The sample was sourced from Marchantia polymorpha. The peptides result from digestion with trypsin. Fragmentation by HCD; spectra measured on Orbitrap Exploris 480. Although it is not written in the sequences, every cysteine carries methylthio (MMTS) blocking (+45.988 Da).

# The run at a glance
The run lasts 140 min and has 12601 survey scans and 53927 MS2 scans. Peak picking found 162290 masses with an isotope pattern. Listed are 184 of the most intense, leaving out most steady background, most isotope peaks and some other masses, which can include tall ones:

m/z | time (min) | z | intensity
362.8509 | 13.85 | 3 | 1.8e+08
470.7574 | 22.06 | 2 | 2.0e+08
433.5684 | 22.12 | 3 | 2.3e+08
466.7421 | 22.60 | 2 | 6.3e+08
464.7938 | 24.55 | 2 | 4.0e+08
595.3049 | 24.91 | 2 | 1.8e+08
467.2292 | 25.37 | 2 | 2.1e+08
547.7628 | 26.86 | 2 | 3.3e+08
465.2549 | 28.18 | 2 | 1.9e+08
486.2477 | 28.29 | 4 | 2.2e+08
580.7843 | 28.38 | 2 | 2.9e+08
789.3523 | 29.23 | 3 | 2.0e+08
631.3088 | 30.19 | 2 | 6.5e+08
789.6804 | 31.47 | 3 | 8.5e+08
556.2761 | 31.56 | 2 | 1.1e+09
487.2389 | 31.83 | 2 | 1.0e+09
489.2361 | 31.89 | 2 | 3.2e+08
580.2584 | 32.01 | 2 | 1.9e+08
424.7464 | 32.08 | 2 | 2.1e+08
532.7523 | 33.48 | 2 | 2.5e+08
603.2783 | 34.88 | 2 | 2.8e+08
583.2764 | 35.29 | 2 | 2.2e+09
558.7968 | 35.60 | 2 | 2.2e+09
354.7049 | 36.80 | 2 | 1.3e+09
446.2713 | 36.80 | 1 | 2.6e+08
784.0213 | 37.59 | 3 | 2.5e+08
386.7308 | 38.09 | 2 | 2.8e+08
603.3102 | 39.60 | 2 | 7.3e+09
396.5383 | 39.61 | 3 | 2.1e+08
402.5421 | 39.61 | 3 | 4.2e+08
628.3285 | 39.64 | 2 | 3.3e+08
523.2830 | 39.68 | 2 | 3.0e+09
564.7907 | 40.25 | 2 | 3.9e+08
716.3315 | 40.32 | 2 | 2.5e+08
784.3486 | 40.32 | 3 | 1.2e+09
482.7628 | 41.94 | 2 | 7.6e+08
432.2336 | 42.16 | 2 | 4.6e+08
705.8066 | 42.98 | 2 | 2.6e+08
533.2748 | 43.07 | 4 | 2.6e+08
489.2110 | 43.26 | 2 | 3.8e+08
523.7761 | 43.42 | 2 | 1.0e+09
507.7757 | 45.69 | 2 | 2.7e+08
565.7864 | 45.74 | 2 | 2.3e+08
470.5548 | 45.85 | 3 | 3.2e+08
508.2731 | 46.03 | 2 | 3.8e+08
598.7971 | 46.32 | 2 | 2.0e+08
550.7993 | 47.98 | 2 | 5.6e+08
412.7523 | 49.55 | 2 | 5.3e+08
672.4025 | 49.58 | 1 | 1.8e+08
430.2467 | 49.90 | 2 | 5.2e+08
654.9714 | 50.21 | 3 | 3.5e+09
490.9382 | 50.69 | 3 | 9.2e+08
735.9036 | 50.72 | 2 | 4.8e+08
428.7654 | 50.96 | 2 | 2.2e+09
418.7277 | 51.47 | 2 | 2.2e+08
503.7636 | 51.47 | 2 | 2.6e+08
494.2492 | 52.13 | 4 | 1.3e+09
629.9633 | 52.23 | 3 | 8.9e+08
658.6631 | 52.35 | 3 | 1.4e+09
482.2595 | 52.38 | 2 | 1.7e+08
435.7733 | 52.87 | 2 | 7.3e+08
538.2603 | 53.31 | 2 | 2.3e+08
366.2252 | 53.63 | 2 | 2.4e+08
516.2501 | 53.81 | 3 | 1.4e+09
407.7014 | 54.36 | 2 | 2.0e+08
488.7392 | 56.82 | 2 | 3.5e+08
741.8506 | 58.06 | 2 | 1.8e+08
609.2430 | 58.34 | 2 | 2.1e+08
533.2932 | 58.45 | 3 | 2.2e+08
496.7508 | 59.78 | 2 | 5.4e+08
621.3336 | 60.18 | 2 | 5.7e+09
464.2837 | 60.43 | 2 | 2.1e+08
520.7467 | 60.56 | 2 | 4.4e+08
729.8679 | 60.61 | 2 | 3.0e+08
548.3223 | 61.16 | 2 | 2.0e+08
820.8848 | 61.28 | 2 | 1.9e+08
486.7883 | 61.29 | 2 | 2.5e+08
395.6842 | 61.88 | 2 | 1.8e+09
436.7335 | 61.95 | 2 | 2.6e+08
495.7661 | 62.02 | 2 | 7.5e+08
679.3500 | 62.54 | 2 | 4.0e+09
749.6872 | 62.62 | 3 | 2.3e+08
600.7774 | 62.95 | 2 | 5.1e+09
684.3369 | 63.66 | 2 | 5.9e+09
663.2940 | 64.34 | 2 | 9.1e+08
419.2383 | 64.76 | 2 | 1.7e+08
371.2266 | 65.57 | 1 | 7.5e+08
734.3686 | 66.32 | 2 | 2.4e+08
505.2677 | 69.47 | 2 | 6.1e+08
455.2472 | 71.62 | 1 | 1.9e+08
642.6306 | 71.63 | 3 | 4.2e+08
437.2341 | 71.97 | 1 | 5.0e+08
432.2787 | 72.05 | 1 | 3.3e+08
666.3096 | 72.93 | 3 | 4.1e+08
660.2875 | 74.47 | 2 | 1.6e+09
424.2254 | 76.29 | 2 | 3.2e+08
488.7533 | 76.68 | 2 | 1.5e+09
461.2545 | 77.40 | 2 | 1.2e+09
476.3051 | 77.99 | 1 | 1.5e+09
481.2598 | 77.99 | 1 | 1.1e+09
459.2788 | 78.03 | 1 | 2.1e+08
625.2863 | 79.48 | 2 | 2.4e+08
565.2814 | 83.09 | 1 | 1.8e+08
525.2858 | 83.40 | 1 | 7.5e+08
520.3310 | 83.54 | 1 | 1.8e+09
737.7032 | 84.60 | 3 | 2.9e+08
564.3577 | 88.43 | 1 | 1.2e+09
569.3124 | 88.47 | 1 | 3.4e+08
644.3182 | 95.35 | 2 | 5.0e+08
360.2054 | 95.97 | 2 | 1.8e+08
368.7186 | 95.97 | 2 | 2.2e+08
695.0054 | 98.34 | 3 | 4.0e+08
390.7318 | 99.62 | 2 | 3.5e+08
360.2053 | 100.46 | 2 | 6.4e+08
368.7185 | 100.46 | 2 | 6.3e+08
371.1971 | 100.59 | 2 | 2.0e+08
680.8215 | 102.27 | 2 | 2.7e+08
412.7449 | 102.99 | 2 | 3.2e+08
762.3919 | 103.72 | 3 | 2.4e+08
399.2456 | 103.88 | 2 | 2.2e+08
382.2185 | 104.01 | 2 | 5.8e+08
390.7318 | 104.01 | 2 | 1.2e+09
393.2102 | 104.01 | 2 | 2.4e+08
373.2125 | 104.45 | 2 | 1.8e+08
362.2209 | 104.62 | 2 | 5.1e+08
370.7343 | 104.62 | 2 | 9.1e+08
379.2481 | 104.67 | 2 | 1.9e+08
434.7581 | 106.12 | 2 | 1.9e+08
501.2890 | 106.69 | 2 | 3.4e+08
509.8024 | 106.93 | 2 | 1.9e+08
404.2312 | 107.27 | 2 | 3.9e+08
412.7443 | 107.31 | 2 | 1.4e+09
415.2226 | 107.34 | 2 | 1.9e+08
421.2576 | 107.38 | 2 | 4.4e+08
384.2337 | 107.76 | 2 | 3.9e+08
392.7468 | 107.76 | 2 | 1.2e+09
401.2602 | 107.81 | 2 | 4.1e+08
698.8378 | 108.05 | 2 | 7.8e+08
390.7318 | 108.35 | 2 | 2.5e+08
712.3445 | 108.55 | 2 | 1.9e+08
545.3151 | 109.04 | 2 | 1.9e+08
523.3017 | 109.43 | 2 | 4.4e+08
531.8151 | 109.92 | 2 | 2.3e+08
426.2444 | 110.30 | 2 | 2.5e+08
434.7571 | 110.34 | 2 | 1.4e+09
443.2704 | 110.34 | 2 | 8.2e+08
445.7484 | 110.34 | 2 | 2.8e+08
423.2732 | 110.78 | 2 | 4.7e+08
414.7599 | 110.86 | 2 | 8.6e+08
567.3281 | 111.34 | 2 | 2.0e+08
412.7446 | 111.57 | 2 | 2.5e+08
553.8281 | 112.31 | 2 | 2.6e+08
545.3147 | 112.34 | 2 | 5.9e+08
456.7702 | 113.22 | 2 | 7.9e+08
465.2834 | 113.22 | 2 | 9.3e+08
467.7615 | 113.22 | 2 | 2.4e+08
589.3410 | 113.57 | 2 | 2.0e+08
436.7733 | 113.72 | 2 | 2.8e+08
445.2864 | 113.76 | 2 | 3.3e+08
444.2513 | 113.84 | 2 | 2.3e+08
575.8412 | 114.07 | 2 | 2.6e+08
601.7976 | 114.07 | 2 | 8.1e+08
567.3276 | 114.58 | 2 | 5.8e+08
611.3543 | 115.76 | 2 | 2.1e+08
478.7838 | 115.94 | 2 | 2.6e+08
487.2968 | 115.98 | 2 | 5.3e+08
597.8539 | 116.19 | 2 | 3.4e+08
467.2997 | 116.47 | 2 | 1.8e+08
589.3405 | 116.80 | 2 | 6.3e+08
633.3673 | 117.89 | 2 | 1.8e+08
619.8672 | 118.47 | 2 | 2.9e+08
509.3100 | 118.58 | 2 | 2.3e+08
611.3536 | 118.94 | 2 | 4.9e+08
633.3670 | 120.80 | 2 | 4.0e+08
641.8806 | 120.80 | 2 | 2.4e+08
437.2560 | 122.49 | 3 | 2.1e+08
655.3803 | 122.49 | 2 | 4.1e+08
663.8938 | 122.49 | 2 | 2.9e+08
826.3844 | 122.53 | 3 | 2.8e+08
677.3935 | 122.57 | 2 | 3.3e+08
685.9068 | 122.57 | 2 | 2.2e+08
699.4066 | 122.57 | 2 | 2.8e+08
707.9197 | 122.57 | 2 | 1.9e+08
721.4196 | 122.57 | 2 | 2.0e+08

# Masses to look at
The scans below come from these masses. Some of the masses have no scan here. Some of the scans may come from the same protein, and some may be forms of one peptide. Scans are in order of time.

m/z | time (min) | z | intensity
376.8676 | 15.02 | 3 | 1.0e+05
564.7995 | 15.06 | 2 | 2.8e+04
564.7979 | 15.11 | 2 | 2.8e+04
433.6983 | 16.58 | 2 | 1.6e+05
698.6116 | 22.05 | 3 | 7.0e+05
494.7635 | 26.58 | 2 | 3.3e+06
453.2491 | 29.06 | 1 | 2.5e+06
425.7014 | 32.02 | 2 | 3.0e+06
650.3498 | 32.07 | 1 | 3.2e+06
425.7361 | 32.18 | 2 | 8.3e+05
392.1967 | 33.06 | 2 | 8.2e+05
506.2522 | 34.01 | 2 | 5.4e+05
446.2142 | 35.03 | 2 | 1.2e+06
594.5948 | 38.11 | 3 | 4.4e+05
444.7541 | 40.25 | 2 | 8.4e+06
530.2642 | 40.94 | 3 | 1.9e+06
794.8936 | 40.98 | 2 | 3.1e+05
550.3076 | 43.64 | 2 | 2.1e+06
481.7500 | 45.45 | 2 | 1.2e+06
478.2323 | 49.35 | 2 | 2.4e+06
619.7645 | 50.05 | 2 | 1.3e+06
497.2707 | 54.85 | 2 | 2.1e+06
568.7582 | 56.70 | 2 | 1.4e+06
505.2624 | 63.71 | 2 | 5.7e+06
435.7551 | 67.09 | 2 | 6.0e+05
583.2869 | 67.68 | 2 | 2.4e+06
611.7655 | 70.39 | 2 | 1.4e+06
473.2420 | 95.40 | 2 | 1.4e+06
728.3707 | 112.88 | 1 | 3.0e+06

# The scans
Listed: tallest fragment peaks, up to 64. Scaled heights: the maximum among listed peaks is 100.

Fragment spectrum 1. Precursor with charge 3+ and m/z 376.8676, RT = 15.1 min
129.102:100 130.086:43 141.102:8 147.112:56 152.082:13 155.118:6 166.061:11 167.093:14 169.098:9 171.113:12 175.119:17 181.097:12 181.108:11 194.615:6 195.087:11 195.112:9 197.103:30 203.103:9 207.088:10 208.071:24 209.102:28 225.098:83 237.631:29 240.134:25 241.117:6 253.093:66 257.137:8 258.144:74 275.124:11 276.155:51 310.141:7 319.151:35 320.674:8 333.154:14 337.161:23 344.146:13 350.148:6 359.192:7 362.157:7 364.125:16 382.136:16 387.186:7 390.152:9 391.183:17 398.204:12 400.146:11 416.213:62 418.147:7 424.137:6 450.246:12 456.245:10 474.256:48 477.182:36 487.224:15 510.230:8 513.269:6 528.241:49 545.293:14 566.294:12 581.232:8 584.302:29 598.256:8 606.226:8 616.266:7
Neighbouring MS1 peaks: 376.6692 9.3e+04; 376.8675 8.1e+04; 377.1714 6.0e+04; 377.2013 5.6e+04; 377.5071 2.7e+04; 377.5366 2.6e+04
Peak assignments: y1-H2O 129.102 | y1-NH3 130.086 | y1 147.112 | y4 2+ 237.631 | internal PAA 240.134 | b5 2+ 257.137 | y2-H2O 258.144 | y2 276.155 | y3-H2O 359.192 | b4-H2O 398.204 | b4 416.213 | y4-H2O 456.245 | y4 474.256 | b5 513.269 | y5 545.293 | b6-H2O 566.294 | b6 584.302
Assignment: KASEPAAPTEK
Estimated confidence: 0.99
Other contenders: none

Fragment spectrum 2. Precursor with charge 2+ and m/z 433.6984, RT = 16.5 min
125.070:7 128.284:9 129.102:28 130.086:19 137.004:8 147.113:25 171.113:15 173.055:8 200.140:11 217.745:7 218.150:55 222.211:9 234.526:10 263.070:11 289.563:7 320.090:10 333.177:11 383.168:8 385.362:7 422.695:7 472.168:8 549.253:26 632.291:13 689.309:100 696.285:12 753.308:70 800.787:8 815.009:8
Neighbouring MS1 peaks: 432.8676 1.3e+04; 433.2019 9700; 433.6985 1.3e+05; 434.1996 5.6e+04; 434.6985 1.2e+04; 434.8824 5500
Peak assignments: y1-H2O 129.102 | y1-NH3 130.086 | y1 147.113 | b2 171.113 | y2-H2O 200.140 | y2 218.150 | internal M(ox)D 263.070 | internal GM(ox)D 320.090 | y3 333.177 | y5 549.253 | y6-CH4SO 632.291 | y7-CH4SO 689.309 | y6 696.285 | y7 753.308
Assignment: LGM(ox)DTDAK
Estimated confidence: 0.99
Other contenders: none

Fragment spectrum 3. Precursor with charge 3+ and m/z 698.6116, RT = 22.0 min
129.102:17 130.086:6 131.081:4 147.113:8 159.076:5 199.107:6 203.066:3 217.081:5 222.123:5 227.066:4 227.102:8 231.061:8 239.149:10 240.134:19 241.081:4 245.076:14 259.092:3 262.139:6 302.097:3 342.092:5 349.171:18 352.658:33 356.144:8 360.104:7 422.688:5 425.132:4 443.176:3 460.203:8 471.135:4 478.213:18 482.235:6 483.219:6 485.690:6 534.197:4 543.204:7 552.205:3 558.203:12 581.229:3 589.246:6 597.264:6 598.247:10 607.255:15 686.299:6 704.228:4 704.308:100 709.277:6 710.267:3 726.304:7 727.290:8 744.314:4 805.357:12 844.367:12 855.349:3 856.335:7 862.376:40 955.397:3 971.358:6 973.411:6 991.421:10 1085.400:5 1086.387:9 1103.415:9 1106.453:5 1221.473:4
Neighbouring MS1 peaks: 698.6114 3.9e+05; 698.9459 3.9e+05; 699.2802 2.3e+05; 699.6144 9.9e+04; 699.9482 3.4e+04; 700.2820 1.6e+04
Peak assignments: y1-H2O 129.102 | y1-NH3 130.086 | internal GT-CO 131.081 | y1 147.113 | internal GT 159.076 | internal TP 199.107 | internal SD 203.066 | internal ES 217.081 | internal DE-H2O 227.066 | internal PE 227.102 | internal DD 231.061 | b2-H2O 239.149 | b2-NH3 240.134 | internal EE-H2O 241.081 | internal DE 245.076 | internal EE 259.092 | y2 262.139 | internal DEG 302.097 | internal DDE-H2O 342.092 | y3 349.171 | y6 2+ 352.658 | internal PEE 356.144 | internal DDE 360.104 | y8-H2O 2+ 422.688 | internal PEES 443.176 | y4-H2O 460.203 | y4 478.213 | b4-H2O 482.235 | b4-NH3 483.219 | b8-H2O 2+ 485.690 | b9-H2O 2+ 543.204 | b9 2+ 552.205 | internal PEESD 558.203 | y5-H2O 589.246 | b5-H2O 597.264 | b5-NH3 598.247 | y5 607.255 | y6-H2O 686.299 | y6 704.308 | b6-H2O 726.304 | b6-NH3 727.290 | b6 744.314 | y7 805.357 | y8-H2O 844.367 | b7-H2O 855.349 | b7-NH3 856.335 | y8 862.376 | b8-NH3 971.358 | y9-H2O 973.411 | y9 991.421 | b9-H2O 1085.400 | b9-NH3 1086.387 | b9 1103.415 | y10 1106.453 | y11 1221.473
Assignment: QKQDDEEDDEGTPEESDK
Estimated confidence: 0.99
Other contenders: none

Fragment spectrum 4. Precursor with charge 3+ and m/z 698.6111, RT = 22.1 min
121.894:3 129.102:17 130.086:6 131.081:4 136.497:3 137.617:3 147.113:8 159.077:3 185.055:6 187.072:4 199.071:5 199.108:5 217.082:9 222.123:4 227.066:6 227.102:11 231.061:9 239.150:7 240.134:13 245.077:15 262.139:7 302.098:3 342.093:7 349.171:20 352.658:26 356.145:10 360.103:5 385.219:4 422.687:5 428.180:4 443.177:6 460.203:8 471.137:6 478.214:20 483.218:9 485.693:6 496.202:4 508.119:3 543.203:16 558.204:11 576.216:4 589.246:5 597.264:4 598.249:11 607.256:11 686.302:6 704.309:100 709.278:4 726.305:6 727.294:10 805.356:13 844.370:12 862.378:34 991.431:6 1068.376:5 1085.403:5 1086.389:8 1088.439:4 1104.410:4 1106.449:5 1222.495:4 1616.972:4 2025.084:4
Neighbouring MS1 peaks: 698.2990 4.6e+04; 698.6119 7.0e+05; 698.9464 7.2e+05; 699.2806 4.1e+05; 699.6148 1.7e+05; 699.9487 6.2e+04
Same precursor as scan 3 and at about the same time. Shared peaks include scan 3's y3, y4, y5, y6, y6 2+, y7, y8 and y10.
Peak assignments: y1-H2O 129.102 | y1-NH3 130.086 | internal GT-CO 131.081 | y1 147.113 | internal GT 159.077 | internal EG 187.072 | internal ES-H2O 199.071 | internal TP 199.108 | internal ES 217.082 | internal DE-H2O 227.066 | internal PE 227.102 | internal DD 231.061 | b2-H2O 239.150 | b2-NH3 240.134 | internal DE 245.077 | y2 262.139 | internal DEG 302.098 | internal DDE-H2O 342.093 | y3 349.171 | y6 2+ 352.658 | internal PEE 356.145 | internal DDE 360.103 | b3 385.219 | y8-H2O 2+ 422.687 | b7-H2O 2+ 428.180 | internal PEES 443.177 | y4-H2O 460.203 | y4 478.214 | b4-NH3 483.218 | b8-H2O 2+ 485.693 | b9-H2O 2+ 543.203 | internal PEESD 558.204 | y5-H2O 589.246 | b5-H2O 597.264 | b5-NH3 598.249 | y5 607.256 | y6-H2O 686.302 | y6 704.309 | b6-H2O 726.305 | b6-NH3 727.294 | y7 805.356 | y8-H2O 844.370 | y8 862.378 | b9-H2O 1085.403 | b9-NH3 1086.389 | y10-H2O 1088.439 | y10 1106.449
Assignment: QKQDDEEDDEGTPEESDK
Estimated confidence: 0.99
Other contenders: none

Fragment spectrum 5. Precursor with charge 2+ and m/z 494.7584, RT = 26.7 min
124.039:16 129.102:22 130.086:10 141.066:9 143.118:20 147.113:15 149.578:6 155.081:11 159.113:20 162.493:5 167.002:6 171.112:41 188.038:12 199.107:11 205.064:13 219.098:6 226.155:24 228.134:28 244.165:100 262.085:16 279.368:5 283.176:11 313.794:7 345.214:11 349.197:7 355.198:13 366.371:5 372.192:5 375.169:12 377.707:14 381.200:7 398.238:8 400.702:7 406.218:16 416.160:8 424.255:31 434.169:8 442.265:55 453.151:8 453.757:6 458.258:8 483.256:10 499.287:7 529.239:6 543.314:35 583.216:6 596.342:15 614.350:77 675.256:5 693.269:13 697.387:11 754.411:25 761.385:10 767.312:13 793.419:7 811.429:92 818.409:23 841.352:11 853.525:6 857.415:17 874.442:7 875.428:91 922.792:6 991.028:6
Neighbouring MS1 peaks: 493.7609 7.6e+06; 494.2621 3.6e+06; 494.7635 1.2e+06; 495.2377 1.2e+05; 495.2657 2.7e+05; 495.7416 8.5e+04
Peak assignments: y1-H2O 129.102 | y1-NH3 130.086 | a2 143.118 | y1 147.113 | b2 171.112 | internal TP 199.107 | internal GM(ox) 205.064 | y2-H2O 226.155 | b3 228.134 | y2 244.165 | internal GGM(ox) 262.085 | y3 345.214 | y7-CH4SO 2+ 349.197 | y7-H2O 2+ 372.192 | b4 375.169 | y7 2+ 381.200 | y8-H2O 2+ 400.702 | y4-H2O 424.255 | y4 442.265 | b6-CH4SO 483.256 | b6-H2O 529.239 | y5 543.314 | y6-H2O 596.342 | y6 614.350 | y7-CH4SO 697.387 | y8-CH4SO 754.411 | y7 761.385 | y9-CH4SO 811.429 | y8 818.409 | y9-H2O 857.415 | y9 875.428
Assignment: LGGM(ox)ATPTPK
Estimated confidence: 0.99
Other contenders: none

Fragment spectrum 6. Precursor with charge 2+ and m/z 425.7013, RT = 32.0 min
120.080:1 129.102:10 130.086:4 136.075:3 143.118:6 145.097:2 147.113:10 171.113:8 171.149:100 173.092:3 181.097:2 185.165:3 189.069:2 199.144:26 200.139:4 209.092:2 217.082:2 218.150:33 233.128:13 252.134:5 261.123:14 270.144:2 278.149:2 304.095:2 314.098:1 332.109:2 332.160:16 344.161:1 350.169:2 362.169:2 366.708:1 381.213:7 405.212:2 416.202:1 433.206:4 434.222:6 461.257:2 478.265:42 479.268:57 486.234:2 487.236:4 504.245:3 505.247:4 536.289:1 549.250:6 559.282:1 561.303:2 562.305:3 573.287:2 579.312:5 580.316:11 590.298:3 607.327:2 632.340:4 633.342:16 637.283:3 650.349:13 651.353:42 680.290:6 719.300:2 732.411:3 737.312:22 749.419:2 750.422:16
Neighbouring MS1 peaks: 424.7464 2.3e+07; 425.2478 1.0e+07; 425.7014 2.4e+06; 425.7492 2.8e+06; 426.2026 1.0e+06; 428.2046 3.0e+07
Against scan 2, this peptide measures about 15.99 Da lighter. Recurring here: scan 2's b2, y1, y2 and y5. Moved by the same mass: that scan's y6 to 680.290, y7 to 737.312.
Peak assignments: y1-H2O 129.102 | y1-NH3 130.086 | a2 143.118 | y1 147.113 | b2 171.113 | y2-H2O 200.139 | y2 218.150 | y4 434.222 | y5 549.250 | y6 680.290 | y7-H2O 719.300 | y7 737.312
Assignment: LGMDTDAK
Estimated confidence: 0.99
Other contenders: none
Likely interfering peptide: VVATPYAK, 2+, precursor 424.75. Ions: b2 199.144 | y3 381.213 | y4 478.265 | y5 579.312 | y6 650.349 | y7 749.419

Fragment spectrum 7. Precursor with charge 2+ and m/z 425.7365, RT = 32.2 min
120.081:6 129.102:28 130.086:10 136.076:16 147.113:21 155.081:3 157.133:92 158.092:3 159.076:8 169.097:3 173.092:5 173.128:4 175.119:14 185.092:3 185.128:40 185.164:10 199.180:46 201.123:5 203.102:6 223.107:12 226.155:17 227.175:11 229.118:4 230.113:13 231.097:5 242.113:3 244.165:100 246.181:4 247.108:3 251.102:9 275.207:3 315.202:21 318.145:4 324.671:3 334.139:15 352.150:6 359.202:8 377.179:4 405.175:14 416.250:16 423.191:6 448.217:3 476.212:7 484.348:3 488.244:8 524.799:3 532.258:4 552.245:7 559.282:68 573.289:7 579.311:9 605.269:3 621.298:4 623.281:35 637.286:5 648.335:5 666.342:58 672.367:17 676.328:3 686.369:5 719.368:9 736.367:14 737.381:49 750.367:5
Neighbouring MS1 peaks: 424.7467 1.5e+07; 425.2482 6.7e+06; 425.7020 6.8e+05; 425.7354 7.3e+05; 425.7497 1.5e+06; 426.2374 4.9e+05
Peak assignments: y1-H2O 129.102 | y1-NH3 130.086 | imm(Y) 136.076 | y1 147.113 | internal TA-H2O 155.081 | a2 157.133 | internal AS 159.076 | internal AP 169.097 | internal TA 173.092 | b2 185.128 | internal SY-CO 223.107 | y2-H2O 226.155 | y2 244.165 | internal SY 251.102 | y3 315.202 | y6-H2O 2+ 324.671 | internal SYT-H2O 334.139 | internal SYT 352.150 | y4 416.250 | y5 579.311 | y6-H2O 648.335 | y6 666.342 | y7-H2O 719.368 | y7 737.381
Assignment: LASYTAPK
Estimated confidence: 0.99
Other contenders: none

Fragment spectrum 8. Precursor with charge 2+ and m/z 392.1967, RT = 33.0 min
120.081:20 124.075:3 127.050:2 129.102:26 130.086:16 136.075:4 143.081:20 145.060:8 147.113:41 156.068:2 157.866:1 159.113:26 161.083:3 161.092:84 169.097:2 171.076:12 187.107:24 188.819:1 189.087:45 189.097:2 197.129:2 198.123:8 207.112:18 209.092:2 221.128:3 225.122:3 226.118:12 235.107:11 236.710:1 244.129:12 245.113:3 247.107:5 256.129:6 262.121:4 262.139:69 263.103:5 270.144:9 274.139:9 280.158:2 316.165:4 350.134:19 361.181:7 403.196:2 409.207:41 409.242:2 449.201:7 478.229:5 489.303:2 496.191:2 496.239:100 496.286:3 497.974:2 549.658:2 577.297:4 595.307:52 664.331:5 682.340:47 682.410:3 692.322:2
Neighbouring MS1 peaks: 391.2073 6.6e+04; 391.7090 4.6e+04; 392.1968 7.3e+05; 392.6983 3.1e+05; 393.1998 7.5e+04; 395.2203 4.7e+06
Peak assignments: imm(F) 120.081 | y1-H2O 129.102 | y1-NH3 130.086 | y1 147.113 | internal SV-CO 159.113 | a2 161.092 | internal SV-H2O 169.097 | b2-H2O 171.076 | internal SV 187.107 | b2 189.087 | internal SF-CO 207.112 | internal SF 235.107 | y2-H2O 244.129 | y2-NH3 245.113 | internal SVS-H2O 256.129 | y2 262.139 | internal FD 263.103 | b3-H2O 270.144 | internal SVS 274.139 | internal SFD 350.134 | y3 409.207 | internal VSFD 449.201 | y4-H2O 478.229 | y4 496.239 | y5-H2O 577.297 | y5 595.307 | y6-H2O 664.331 | y6 682.340
Assignment: TSVSFDK
Estimated confidence: 0.99
Other contenders: none

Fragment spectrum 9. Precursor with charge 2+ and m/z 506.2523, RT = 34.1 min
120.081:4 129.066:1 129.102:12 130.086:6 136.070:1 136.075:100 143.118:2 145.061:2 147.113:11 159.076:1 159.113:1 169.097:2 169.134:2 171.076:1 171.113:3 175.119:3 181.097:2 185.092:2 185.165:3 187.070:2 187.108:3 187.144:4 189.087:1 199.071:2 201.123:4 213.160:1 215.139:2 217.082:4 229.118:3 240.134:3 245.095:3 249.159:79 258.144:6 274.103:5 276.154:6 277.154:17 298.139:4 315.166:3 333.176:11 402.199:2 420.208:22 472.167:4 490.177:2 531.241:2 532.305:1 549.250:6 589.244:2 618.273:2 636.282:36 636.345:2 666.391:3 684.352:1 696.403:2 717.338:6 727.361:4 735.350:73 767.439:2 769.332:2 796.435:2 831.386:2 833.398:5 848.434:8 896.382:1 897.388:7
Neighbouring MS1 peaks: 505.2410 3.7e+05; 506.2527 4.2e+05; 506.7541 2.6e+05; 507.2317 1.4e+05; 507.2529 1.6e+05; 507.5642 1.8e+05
Peak assignments: y1-H2O 129.102 | y1-NH3 130.086 | imm(Y) 136.075 | internal SG 145.061 | y1 147.113 | internal GE-CO 159.076 | internal VS-CO 159.113 | internal VS-H2O 169.097 | internal IV-CO 185.165 | internal GE 187.070 | internal VS 187.108 | internal SE-CO 189.087 | internal SE-H2O 199.071 | internal IV 213.160 | internal SE 217.082 | a2 249.159 | y2-H2O 258.144 | internal ESG 274.103 | y2 276.154 | b2 277.154 | y3-H2O 315.166 | y3 333.176 | y4-H2O 402.199 | y4 420.208 | y5-H2O 531.241 | y5 549.250 | y6-H2O 618.273 | y6 636.282 | y7-H2O 717.338 | y7 735.350 | y8 848.434
Assignment: YIVSESGEK
Estimated confidence: 0.99
Other contenders: none

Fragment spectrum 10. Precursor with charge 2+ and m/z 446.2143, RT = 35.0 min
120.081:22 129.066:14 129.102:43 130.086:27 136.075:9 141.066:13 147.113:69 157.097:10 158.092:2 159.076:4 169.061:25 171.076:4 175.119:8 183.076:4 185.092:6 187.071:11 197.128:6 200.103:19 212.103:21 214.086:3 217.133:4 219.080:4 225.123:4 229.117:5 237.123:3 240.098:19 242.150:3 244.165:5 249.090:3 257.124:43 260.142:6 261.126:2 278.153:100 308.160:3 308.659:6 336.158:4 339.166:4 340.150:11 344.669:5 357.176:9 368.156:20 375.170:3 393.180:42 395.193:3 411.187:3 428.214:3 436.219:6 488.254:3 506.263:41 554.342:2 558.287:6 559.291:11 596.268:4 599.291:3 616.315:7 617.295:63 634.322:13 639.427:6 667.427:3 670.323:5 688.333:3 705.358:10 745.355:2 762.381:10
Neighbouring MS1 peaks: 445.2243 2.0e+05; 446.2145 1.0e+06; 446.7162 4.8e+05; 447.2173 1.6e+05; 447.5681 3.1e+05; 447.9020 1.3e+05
Peak assignments: internal GA 129.066 | y1-H2O 129.102 | y1-NH3 130.086 | y1 147.113 | a2 159.076 | b2-H2O 169.061 | b2 187.071 | internal AQ 200.103 | internal LD 229.117 | b3-H2O 240.098 | internal QL 242.150 | internal GAQ 257.124 | y2-H2O 260.142 | y2-NH3 261.126 | y2 278.153 | y5-H2O 2+ 308.659 | y6-NH3 2+ 344.669 | internal QLD 357.176 | b4-H2O 368.156 | y3-H2O 375.170 | y3 393.180 | internal AQLD 428.214 | y4-H2O 488.254 | y4 506.263 | b6-H2O 596.268 | y5-H2O 616.315 | y5-NH3 617.295 | y5 634.322 | y6-NH3 688.333 | y6 705.358 | y7-NH3 745.355 | y7 762.381
Assignment: EGAQLDMK
Estimated confidence: 0.99
Other contenders: none

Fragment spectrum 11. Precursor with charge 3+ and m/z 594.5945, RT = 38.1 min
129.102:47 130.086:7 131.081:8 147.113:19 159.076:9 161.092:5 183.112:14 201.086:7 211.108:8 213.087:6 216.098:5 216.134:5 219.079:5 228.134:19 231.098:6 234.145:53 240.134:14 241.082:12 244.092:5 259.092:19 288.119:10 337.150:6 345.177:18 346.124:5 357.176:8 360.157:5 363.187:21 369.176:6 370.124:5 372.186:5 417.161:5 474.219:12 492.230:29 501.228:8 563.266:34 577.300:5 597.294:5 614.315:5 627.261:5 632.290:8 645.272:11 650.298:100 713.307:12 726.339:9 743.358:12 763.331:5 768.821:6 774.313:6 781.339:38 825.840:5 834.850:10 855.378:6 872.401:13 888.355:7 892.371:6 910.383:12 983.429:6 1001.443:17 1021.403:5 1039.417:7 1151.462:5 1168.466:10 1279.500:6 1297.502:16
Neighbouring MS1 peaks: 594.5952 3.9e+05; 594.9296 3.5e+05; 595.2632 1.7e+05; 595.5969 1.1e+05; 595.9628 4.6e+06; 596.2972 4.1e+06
Peak assignments: y1-H2O 129.102 | y1-NH3 130.086 | internal SA-CO 131.081 | y1 147.113 | internal SA 159.076 | internal AE 201.086 | b2-NH3 211.108 | internal NE-CO 216.098 | y2-H2O 216.134 | internal MS 219.079 | b2 228.134 | internal EE-CO 231.098 | y2 234.145 | internal EE-H2O 241.082 | internal NE 244.092 | internal EE 259.092 | internal SAE 288.119 | y3-H2O 345.177 | internal EES 346.124 | b3 357.176 | y3 363.187 | b6 2+ 372.186 | internal SAEE 417.161 | y4-H2O 474.219 | y4 492.230 | b8 2+ 501.228 | y5 563.266 | b5-NH3 597.294 | b5 614.315 | y6-H2O 632.290 | y6 650.298 | y12 2+ 713.307 | b6 743.358 | y7-H2O 763.331 | y13-H2O 2+ 768.821 | y7 781.339 | y14-H2O 2+ 825.840 | y14 2+ 834.850 | b7-NH3 855.378 | b7 872.401 | y8-H2O 892.371 | y8 910.383 | b8-H2O 983.429 | b8 1001.443 | y9 1039.417 | y10 1168.466 | y11-H2O 1279.500 | y11 1297.502
Assignment: LNEKEEEEMSAEESK
Estimated confidence: 0.99
Other contenders: none

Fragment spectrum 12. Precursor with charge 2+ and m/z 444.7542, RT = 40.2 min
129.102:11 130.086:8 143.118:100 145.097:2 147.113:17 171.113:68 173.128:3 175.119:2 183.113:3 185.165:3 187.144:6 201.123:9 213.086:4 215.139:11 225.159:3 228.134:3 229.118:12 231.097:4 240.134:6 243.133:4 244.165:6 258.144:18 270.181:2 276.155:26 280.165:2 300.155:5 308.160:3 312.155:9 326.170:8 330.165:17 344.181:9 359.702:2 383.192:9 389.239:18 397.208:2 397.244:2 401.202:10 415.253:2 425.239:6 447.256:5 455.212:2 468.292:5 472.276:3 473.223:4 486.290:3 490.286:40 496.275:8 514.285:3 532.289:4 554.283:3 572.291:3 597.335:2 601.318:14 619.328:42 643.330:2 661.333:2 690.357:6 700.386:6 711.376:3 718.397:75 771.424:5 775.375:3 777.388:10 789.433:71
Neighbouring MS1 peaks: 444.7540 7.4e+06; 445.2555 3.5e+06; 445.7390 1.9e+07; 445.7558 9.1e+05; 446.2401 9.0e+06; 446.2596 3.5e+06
Peak assignments: y1-H2O 129.102 | y1-NH3 130.086 | a2 143.118 | y1 147.113 | b2 171.113 | internal TL-CO 187.144 | internal VE-CO 201.123 | internal ET-H2O 213.086 | internal TL 215.139 | internal VE 229.118 | internal ET 231.097 | internal LE 243.133 | y2-H2O 258.144 | b3 270.181 | y2 276.155 | internal AVE 300.155 | internal VET-H2O 312.155 | internal ETL-H2O 326.170 | internal VET 330.165 | internal ETL 344.181 | y6 2+ 359.702 | y3 389.239 | internal AVET 401.202 | y4-H2O 472.276 | internal ETLE 473.223 | y4 490.286 | y5-H2O 601.318 | y5 619.328 | y6-H2O 700.386 | y6 718.397 | y7-H2O 771.424 | y7 789.433
Assignment: VAVETLEK
Estimated confidence: 0.99
Other contenders: none

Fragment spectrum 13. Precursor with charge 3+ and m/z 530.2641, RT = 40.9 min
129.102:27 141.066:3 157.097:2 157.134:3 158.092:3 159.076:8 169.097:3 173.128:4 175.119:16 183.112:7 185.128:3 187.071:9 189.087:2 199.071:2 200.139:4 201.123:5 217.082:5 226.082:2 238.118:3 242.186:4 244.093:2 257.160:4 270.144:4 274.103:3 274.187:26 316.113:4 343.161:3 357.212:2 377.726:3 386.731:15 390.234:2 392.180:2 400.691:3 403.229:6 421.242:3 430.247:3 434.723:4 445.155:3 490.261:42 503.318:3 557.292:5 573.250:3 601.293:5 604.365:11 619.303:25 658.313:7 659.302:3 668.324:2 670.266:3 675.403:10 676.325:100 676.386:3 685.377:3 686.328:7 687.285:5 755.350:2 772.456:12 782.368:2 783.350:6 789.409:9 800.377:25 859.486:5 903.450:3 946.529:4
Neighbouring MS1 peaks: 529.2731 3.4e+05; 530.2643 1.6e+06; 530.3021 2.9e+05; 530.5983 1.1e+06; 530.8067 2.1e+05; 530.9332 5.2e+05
Peak assignments: y1-NH3 158.092 | internal DA-CO 159.076 | y1 175.119 | internal DA 187.071 | internal ES-CO 189.087 | internal ES-H2O 199.071 | internal ES 217.082 | internal EN-H2O 226.082 | b2 242.186 | internal EN 244.093 | y2-NH3 257.160 | b5-H2O 2+ 270.144 | internal GES 274.103 | y2 274.187 | internal DAE 316.113 | b3 357.212 | b7-NH3 2+ 392.180 | b7 2+ 400.691 | y3 403.229 | internal DAEE 445.155 | y4 490.261 | b5 557.292 | y5-H2O 601.293 | y5 619.303 | y6-NH3 659.302 | b6-H2O 668.324 | y6 676.325 | b6 686.328 | b7-H2O 782.368 | b7-NH3 783.350 | y7 789.409 | b7 800.377 | y8 903.450
Assignment: IKDAEENLGESEVR
Estimated confidence: 0.95
Other contenders: none

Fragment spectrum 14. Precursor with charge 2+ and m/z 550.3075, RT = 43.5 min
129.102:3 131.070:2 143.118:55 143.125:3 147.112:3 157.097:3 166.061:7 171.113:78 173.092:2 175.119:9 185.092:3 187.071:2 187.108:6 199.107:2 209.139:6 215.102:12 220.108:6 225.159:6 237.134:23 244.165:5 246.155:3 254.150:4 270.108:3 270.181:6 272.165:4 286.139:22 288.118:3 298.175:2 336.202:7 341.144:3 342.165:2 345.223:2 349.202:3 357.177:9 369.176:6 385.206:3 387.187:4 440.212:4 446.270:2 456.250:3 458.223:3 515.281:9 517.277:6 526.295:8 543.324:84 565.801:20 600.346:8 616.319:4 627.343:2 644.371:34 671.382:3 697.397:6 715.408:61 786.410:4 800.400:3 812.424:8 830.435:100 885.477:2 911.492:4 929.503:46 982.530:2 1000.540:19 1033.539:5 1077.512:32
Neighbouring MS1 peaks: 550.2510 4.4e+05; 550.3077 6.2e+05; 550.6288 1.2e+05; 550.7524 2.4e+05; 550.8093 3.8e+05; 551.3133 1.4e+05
Peak assignments: a2 143.118 | b2 171.113 | internal AT 173.092 | y1 175.119 | internal DA 187.071 | internal VD-CO 187.108 | internal TP 199.107 | internal VD 215.102 | y2 246.155 | internal DAT-H2O 270.108 | b3 270.181 | y5 2+ 272.165 | internal AVD 286.139 | internal DAT 288.118 | internal PTV 298.175 | y3 345.223 | y7-H2O 2+ 349.202 | internal AVDA 357.177 | b4 385.206 | internal VDAT 387.187 | y4 446.270 | y5-NH3 526.295 | y5 543.324 | y6-NH3 627.343 | y6 644.371 | y7-H2O 697.397 | y7 715.408 | y8-H2O 812.424 | y8 830.435 | y9-H2O 911.492 | y9 929.503 | y10-H2O 982.530 | y10 1000.540
Assignment: VAVDATPTVAR
Estimated confidence: 0.99
Other contenders: none

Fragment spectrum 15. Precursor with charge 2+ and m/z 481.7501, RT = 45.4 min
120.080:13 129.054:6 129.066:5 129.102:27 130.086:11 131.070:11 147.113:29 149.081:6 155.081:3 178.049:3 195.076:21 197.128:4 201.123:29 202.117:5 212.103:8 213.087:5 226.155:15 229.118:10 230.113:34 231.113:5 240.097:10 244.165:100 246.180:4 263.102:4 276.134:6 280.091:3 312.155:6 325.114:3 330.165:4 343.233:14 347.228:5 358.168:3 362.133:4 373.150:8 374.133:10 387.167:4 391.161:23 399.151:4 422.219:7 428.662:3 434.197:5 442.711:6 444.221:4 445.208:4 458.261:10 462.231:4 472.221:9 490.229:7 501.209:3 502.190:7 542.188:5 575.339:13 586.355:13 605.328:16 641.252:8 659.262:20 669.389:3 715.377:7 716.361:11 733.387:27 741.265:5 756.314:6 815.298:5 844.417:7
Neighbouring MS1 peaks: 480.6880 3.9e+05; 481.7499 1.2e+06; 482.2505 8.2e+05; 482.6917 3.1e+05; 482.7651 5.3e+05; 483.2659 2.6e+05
Peak assignments: imm(F) 120.080 | y1-H2O 129.102 | y1-NH3 130.086 | y1 147.113 | internal VP 197.128 | a2 202.117 | b2-H2O 212.103 | b2-NH3 213.087 | y2-H2O 226.155 | b2 230.113 | y2 244.165 | internal FD 263.102 | internal QF 276.134 | internal DVP 312.155 | y3 343.233 | b3 358.168 | internal QFD 391.161 | y7-H2O 2+ 422.219 | y4 458.261 | internal QFDV 490.229 | y5 605.328 | y6-H2O 715.377 | y6-NH3 716.361 | y6 733.387 | y7-NH3 844.417
Assignment: TQQFDVPK
Estimated confidence: 0.99
Other contenders: none
Likely interfering peptide: EREEDPIVETVK, 3+, precursor 481.91. Ions: y2 246.180 | y3 347.228 | y5 575.339 | b5 659.262 | b6 756.314

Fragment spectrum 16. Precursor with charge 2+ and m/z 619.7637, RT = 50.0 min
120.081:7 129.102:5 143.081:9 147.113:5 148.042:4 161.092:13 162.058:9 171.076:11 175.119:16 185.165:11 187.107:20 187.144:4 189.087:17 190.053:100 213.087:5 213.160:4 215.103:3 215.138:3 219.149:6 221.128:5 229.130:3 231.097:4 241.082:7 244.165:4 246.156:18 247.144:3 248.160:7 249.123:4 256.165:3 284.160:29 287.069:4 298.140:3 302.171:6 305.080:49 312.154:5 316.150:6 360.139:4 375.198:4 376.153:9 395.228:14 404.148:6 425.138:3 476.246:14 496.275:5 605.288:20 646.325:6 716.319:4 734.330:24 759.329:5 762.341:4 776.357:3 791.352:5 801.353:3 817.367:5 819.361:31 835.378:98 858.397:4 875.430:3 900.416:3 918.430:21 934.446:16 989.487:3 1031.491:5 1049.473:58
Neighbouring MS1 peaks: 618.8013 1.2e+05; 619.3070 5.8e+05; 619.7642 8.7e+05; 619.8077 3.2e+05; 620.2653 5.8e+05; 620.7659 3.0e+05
Peak assignments: a1 162.058 | y1 175.119 | internal DV-CO 187.107 | b1 190.053 | internal TE-H2O 213.087 | internal DV 215.103 | y2-NH3 229.130 | internal TE 231.097 | b2-CH4SO 241.082 | y2 246.156 | b2-H2O 287.069 | internal DVT-H2O 298.140 | b2 305.080 | internal DVT 316.150 | internal TEE 360.139 | y3 375.198 | a3 376.153 | b3 404.148 | y4 476.246 | y5 605.288 | y6-H2O 716.319 | y6 734.330 | y7-H2O 817.367 | y7 835.378 | y8 934.446 | y9 1049.473
Assignment: (ac)-M(ox)DVTEETEAR
Estimated confidence: 0.99
Other contenders: none

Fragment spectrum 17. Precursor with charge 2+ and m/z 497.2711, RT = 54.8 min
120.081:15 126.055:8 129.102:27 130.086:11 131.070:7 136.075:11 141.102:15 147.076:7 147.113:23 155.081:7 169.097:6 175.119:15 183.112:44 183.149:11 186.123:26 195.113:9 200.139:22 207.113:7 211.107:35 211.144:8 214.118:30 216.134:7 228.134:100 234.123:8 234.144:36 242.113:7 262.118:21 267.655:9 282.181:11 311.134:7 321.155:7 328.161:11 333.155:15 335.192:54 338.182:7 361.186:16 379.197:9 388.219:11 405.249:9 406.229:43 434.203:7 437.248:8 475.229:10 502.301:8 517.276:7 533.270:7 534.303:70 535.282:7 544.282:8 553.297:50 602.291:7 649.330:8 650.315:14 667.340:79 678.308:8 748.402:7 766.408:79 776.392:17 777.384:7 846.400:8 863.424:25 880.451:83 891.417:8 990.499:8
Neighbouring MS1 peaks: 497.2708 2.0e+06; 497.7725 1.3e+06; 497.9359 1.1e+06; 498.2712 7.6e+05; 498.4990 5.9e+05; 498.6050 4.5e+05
Peak assignments: imm(F) 120.081 | y1-H2O 129.102 | y1-NH3 130.086 | y1 147.113 | internal NV-CO 186.123 | a2 200.139 | b2-NH3 211.107 | internal NV 214.118 | y2-H2O 216.134 | b2 228.134 | internal NF-CO 234.123 | y2 234.144 | internal NF 262.118 | internal NVN 328.161 | internal NFA 333.155 | y3 335.192 | internal VNF 361.186 | y4-H2O 388.219 | y4 406.229 | internal NFAT 434.203 | internal NVNF 475.229 | y5-H2O 535.282 | y5 553.297 | y6-H2O 649.330 | y6-NH3 650.315 | y6 667.340 | y7-H2O 748.402 | y7 766.408 | y8-NH3 863.424 | y8 880.451
Assignment: INVNFATSK
Estimated confidence: 0.99
Other contenders: none
Likely interfering peptide: LPPPPPGSSQPVYR, 3+, precursor 497.94. Ions: y1 175.119 | b2 211.144 | y2 338.182 | b4 405.249 | y3 437.248 | b5 502.301 | y4 534.303 | y9 990.499

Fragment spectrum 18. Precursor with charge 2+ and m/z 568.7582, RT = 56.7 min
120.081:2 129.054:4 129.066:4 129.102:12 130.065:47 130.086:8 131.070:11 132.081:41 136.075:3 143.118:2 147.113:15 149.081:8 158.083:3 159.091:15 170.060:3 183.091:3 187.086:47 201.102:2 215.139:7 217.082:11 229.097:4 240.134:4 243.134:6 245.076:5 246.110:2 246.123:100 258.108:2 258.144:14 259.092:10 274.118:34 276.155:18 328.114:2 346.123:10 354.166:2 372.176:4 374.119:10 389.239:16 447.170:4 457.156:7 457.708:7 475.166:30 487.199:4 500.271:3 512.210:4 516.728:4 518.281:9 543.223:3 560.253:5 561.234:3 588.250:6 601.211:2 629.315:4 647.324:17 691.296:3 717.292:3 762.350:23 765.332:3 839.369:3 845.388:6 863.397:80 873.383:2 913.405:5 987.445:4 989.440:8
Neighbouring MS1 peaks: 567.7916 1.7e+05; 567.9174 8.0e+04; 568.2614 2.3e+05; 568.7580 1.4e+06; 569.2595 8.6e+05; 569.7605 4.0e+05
Peak assignments: y1-H2O 129.102 | y1-NH3 130.086 | y1 147.113 | imm(W) 159.091 | internal EI-CO 215.139 | internal TD 217.082 | internal EI 243.134 | internal DE 245.076 | a2 246.123 | y2-H2O 258.144 | internal EE 259.092 | b2 274.118 | y2 276.155 | internal TDE-H2O 328.114 | internal TDE 346.123 | internal EEI-H2O 354.166 | internal EEI 372.176 | internal DEE 374.119 | y3 389.239 | internal TDEE 475.166 | internal DEEI 487.199 | y4-H2O 500.271 | y8-NH3 2+ 516.728 | y4 518.281 | y5-H2O 629.315 | y5 647.324 | y6 762.350 | y7-H2O 845.388 | y7 863.397
Assignment: SWTDEEIEK
Estimated confidence: 0.99
Other contenders: none

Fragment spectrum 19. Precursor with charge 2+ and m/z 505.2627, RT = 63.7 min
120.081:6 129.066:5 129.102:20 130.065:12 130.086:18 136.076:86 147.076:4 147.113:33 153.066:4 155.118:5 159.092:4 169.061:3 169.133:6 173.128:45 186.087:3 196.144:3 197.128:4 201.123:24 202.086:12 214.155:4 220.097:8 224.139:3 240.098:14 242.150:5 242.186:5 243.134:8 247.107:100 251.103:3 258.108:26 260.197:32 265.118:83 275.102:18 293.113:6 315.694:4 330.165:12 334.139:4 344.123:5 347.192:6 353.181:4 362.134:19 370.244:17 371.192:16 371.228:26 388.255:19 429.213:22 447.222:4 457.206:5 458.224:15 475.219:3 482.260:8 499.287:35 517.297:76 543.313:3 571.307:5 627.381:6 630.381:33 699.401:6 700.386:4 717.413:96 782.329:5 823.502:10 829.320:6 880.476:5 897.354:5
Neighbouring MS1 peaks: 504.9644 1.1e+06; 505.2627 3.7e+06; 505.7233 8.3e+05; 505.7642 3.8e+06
Peak assignments: y1-H2O 129.102 | y1-NH3 130.086 | imm(Y) 136.076 | y1 147.113 | internal SL-CO 173.128 | internal SL 201.123 | internal QL-CO 214.155 | internal EQ-H2O 240.098 | internal QL 242.150 | y2-H2O 242.186 | internal LE 243.134 | internal YS 251.103 | internal EQ 258.108 | y2 260.197 | a2 265.118 | b2-H2O 275.102 | b2 293.113 | y5 2+ 315.694 | internal SLE 330.165 | internal LEQ-H2O 353.181 | b3-H2O 362.134 | y3-H2O 370.244 | internal LEQ 371.192 | y3-NH3 371.228 | y3 388.255 | internal SLEQ 458.224 | b4-H2O 475.219 | y4-H2O 499.287 | y4 517.297 | y5 630.381 | y6-H2O 699.401 | y6-NH3 700.386 | y6 717.413 | y7 880.476
Assignment: EYSLEQLK
Estimated confidence: 0.99
Other contenders: none

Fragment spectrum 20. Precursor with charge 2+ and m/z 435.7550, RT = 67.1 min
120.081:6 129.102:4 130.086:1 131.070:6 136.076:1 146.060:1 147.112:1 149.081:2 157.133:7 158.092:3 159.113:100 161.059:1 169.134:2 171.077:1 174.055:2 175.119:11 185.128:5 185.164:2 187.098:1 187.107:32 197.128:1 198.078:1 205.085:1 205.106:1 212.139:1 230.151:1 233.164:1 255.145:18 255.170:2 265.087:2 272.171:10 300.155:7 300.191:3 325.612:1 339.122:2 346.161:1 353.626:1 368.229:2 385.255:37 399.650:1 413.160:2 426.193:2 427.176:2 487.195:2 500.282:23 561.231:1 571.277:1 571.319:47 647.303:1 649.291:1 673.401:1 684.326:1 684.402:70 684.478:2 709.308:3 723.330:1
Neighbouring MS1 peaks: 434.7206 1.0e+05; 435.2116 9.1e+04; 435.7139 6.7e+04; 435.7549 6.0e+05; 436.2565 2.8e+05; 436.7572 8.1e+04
Peak assignments: internal LA-CO 157.133 | y1-NH3 158.092 | a2 159.113 | y1 175.119 | internal LA 185.128 | b2 187.107 | y2-NH3 255.145 | y2 272.171 | internal LAD 300.155 | b3 300.191 | y3-NH3 368.229 | y3 385.255 | y4 500.282 | y5 571.319 | y6 684.402
Assignment: SVLADLPR
Estimated confidence: 0.99
Other contenders: none

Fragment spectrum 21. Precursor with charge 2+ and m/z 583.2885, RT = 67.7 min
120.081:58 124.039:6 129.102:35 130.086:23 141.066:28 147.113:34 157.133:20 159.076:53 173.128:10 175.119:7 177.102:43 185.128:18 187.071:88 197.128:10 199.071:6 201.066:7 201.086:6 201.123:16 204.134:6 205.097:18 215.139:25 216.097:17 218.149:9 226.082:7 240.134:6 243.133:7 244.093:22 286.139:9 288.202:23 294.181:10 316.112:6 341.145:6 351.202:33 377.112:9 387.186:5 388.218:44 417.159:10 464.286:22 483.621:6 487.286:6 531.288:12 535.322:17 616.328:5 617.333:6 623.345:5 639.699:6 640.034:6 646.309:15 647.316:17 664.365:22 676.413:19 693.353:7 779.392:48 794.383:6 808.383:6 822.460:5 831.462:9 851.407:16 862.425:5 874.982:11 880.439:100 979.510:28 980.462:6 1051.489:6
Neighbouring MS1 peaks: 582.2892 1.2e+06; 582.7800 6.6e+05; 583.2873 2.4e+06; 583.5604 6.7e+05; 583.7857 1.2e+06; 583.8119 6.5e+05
Peak assignments: imm(F) 120.081 | y1-H2O 129.102 | y1-NH3 130.086 | y1 147.113 | internal AL-CO 157.133 | a2 159.076 | internal VT-CO 173.128 | internal GF-CO 177.102 | internal AL 185.128 | b2 187.071 | internal EA 201.086 | internal VT 201.123 | internal GF 205.097 | b3 286.139 | y2 294.181 | internal DEA 316.112 | y3 351.202 | b4 387.186 | internal TDEA 417.159 | y4 464.286 | y5 535.322 | y6 664.365 | y7 779.392 | y8-H2O 862.425 | y8 880.439 | y9 979.510
Assignment: GEVTDEALGFK
Estimated confidence: 0.99
Other contenders: none

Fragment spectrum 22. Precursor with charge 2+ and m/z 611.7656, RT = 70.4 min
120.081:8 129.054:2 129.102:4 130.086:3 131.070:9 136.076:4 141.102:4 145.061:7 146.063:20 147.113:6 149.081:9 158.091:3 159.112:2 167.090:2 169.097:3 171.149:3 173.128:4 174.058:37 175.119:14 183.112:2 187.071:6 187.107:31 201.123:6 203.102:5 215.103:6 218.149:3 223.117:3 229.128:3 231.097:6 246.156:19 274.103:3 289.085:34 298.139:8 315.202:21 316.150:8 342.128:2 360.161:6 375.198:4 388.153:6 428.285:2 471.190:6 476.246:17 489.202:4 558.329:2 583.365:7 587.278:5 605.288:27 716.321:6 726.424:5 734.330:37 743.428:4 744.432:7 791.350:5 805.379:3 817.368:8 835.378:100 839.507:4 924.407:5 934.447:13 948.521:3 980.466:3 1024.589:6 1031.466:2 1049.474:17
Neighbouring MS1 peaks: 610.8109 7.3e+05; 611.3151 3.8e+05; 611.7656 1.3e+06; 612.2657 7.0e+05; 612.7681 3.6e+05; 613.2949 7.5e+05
Against scan 16, the neutral mass is about 16.00 Da lighter. Recurring here: that scan's y2, y3, y4, y5, y6, y7, y8 and y9. Shifted by that mass: that scan's b1 to 174.058, b2 to 289.085, b3 to 388.153.
Peak assignments: a1 146.063 | y1-NH3 158.091 | internal VT-CO 173.128 | b1 174.058 | y1 175.119 | internal VT-H2O 183.112 | internal DV-CO 187.107 | internal VT 201.123 | internal TE-CO 203.102 | internal DV 215.103 | y2-NH3 229.128 | internal TE 231.097 | y2 246.156 | b2 289.085 | internal DVT-H2O 298.139 | internal DVT 316.150 | a3 360.161 | y3 375.198 | b3 388.153 | b4-H2O 471.190 | y4 476.246 | b4 489.202 | y5-H2O 587.278 | y5 605.288 | y6-H2O 716.321 | y6 734.330 | y7-H2O 817.368 | y7 835.378 | y8 934.447 | y9-H2O 1031.466 | y9 1049.474
Assignment: (ac)-MDVTEETEAR
Estimated confidence: 0.99
Other contenders: none

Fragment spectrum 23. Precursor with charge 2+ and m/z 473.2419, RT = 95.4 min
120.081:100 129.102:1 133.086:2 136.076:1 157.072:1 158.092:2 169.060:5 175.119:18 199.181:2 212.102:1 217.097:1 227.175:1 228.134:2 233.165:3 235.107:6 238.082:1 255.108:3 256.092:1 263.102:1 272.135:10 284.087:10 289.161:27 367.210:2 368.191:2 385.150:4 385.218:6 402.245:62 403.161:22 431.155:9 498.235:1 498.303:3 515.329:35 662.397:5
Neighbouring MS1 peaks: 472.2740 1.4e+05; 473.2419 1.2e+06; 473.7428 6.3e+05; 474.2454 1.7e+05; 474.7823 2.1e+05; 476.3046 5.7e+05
Peak assignments: imm(F) 120.081 | y1-NH3 158.092 | b2 169.060 | y1 175.119 | internal LL-CO 199.181 | internal LL 227.175 | internal LN 228.134 | internal DF-CO 235.107 | a3 256.092 | internal DF 263.102 | y2-NH3 272.135 | b3 284.087 | y2 289.161 | y3-NH3 385.218 | y3 402.245 | a4 403.161 | b4 431.155 | y4-NH3 498.303 | y4 515.329 | y5 662.397
Assignment: (pyro)-QGDFLLNR
Estimated confidence: 0.99
Other contenders: none

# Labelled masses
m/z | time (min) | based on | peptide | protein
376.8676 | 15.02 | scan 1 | KASEPAAPTEK | Obg-like ATPase 1 (A0A176VJC2)
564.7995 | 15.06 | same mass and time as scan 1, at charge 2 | KASEPAAPTEK | Obg-like ATPase 1 (A0A176VJC2)
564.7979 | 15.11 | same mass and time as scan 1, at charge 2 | KASEPAAPTEK | Obg-like ATPase 1 (A0A176VJC2)
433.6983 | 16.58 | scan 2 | LGM(ox)DTDAK | non-specific serine/threonine protein kinase (A0A176VD17)
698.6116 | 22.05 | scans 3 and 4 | QKQDDEEDDEGTPEESDK | HMG box domain-containing protein (A0A176VRX4)
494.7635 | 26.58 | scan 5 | LGGM(ox)ATPTPK | Obg-like ATPase 1 (A0A176VJC2)
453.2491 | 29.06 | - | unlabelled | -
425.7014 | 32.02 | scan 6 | LGMDTDAK | non-specific serine/threonine protein kinase (A0A176VD17)
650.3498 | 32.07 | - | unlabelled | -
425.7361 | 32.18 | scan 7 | LASYTAPK | Obg-like ATPase 1 (A0A176VJC2)
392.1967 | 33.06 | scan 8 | TSVSFDK | Obg-like ATPase 1 (A0A176VJC2)
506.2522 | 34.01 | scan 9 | YIVSESGEK | non-specific serine/threonine protein kinase (A0A176VD17)
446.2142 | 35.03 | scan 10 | EGAQLDMK | non-specific serine/threonine protein kinase (A0A176VD17)
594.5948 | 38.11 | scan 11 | LNEKEEEEMSAEESK | Obg-like ATPase 1 (A0A176VJC2)
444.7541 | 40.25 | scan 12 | VAVETLEK | transketolase (A0A176VV86)
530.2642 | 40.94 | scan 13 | IKDAEENLGESEVR | 26S proteasome regulatory subunit RPN7 (A0A176WFP0)
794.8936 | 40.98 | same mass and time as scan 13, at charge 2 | IKDAEENLGESEVR | 26S proteasome regulatory subunit RPN7 (A0A176WFP0)
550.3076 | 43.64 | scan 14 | VAVDATPTVAR | Obg-like ATPase 1 (A0A176VJC2)
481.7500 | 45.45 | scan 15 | TQQFDVPK | Obg-like ATPase 1 (A0A176VJC2)
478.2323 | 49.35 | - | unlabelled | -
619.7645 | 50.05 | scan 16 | (ac)-M(ox)DVTEETEAR | 26S proteasome regulatory subunit RPN7 (A0A176WFP0)
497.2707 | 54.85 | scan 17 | INVNFATSK | Pectinesterase (A0A176VVN6)
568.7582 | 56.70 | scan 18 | SWTDEEIEK | Pectinesterase (A0A176VVN6)
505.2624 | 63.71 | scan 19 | EYSLEQLK | non-specific serine/threonine protein kinase (A0A176VD17)
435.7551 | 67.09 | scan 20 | SVLADLPR | Obg-like ATPase 1 (A0A176VJC2)
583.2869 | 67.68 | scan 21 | GEVTDEALGFK | Obg-like ATPase 1 (A0A176VJC2)
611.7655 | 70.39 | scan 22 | (ac)-MDVTEETEAR | 26S proteasome regulatory subunit RPN7 (A0A176WFP0)
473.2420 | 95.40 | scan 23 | (pyro)-QGDFLLNR | 26S proteasome regulatory subunit RPN7 (A0A176WFP0)
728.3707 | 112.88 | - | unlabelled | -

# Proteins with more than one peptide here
- Scans 1, 5, 7, 8, 11, 14, 15, 20 and 21: 9 peptides of Obg-like ATPase 1 (AXG93_4905s1210, A0A176VJC2). These scans cover residues 26-32, 69-95, 169-179, 241-251, 292-301, 429-436 and 457-471 of its 1794 residues.
- Scans 2, 6, 9, 10 and 19: 4 peptides of non-specific serine/threonine protein kinase (AXG93_723s1140, A0A176VD17). These scans cover residues 42-49, 59-67, 465-472 and 477-484 of its 490 residues.
- Scans 13, 16, 22 and 23: 3 peptides of 26S proteasome regulatory subunit RPN7 (AXG93_2018s1130, A0A176WFP0). These scans cover residues 1-10, 90-103 and 374-381 of its 391 residues.
- Scans 17 and 18: 2 peptides of Pectinesterase (AXG93_2931s1060, A0A176VVN6). These scans cover residues 31-39 and 61-69 of its 375 residues.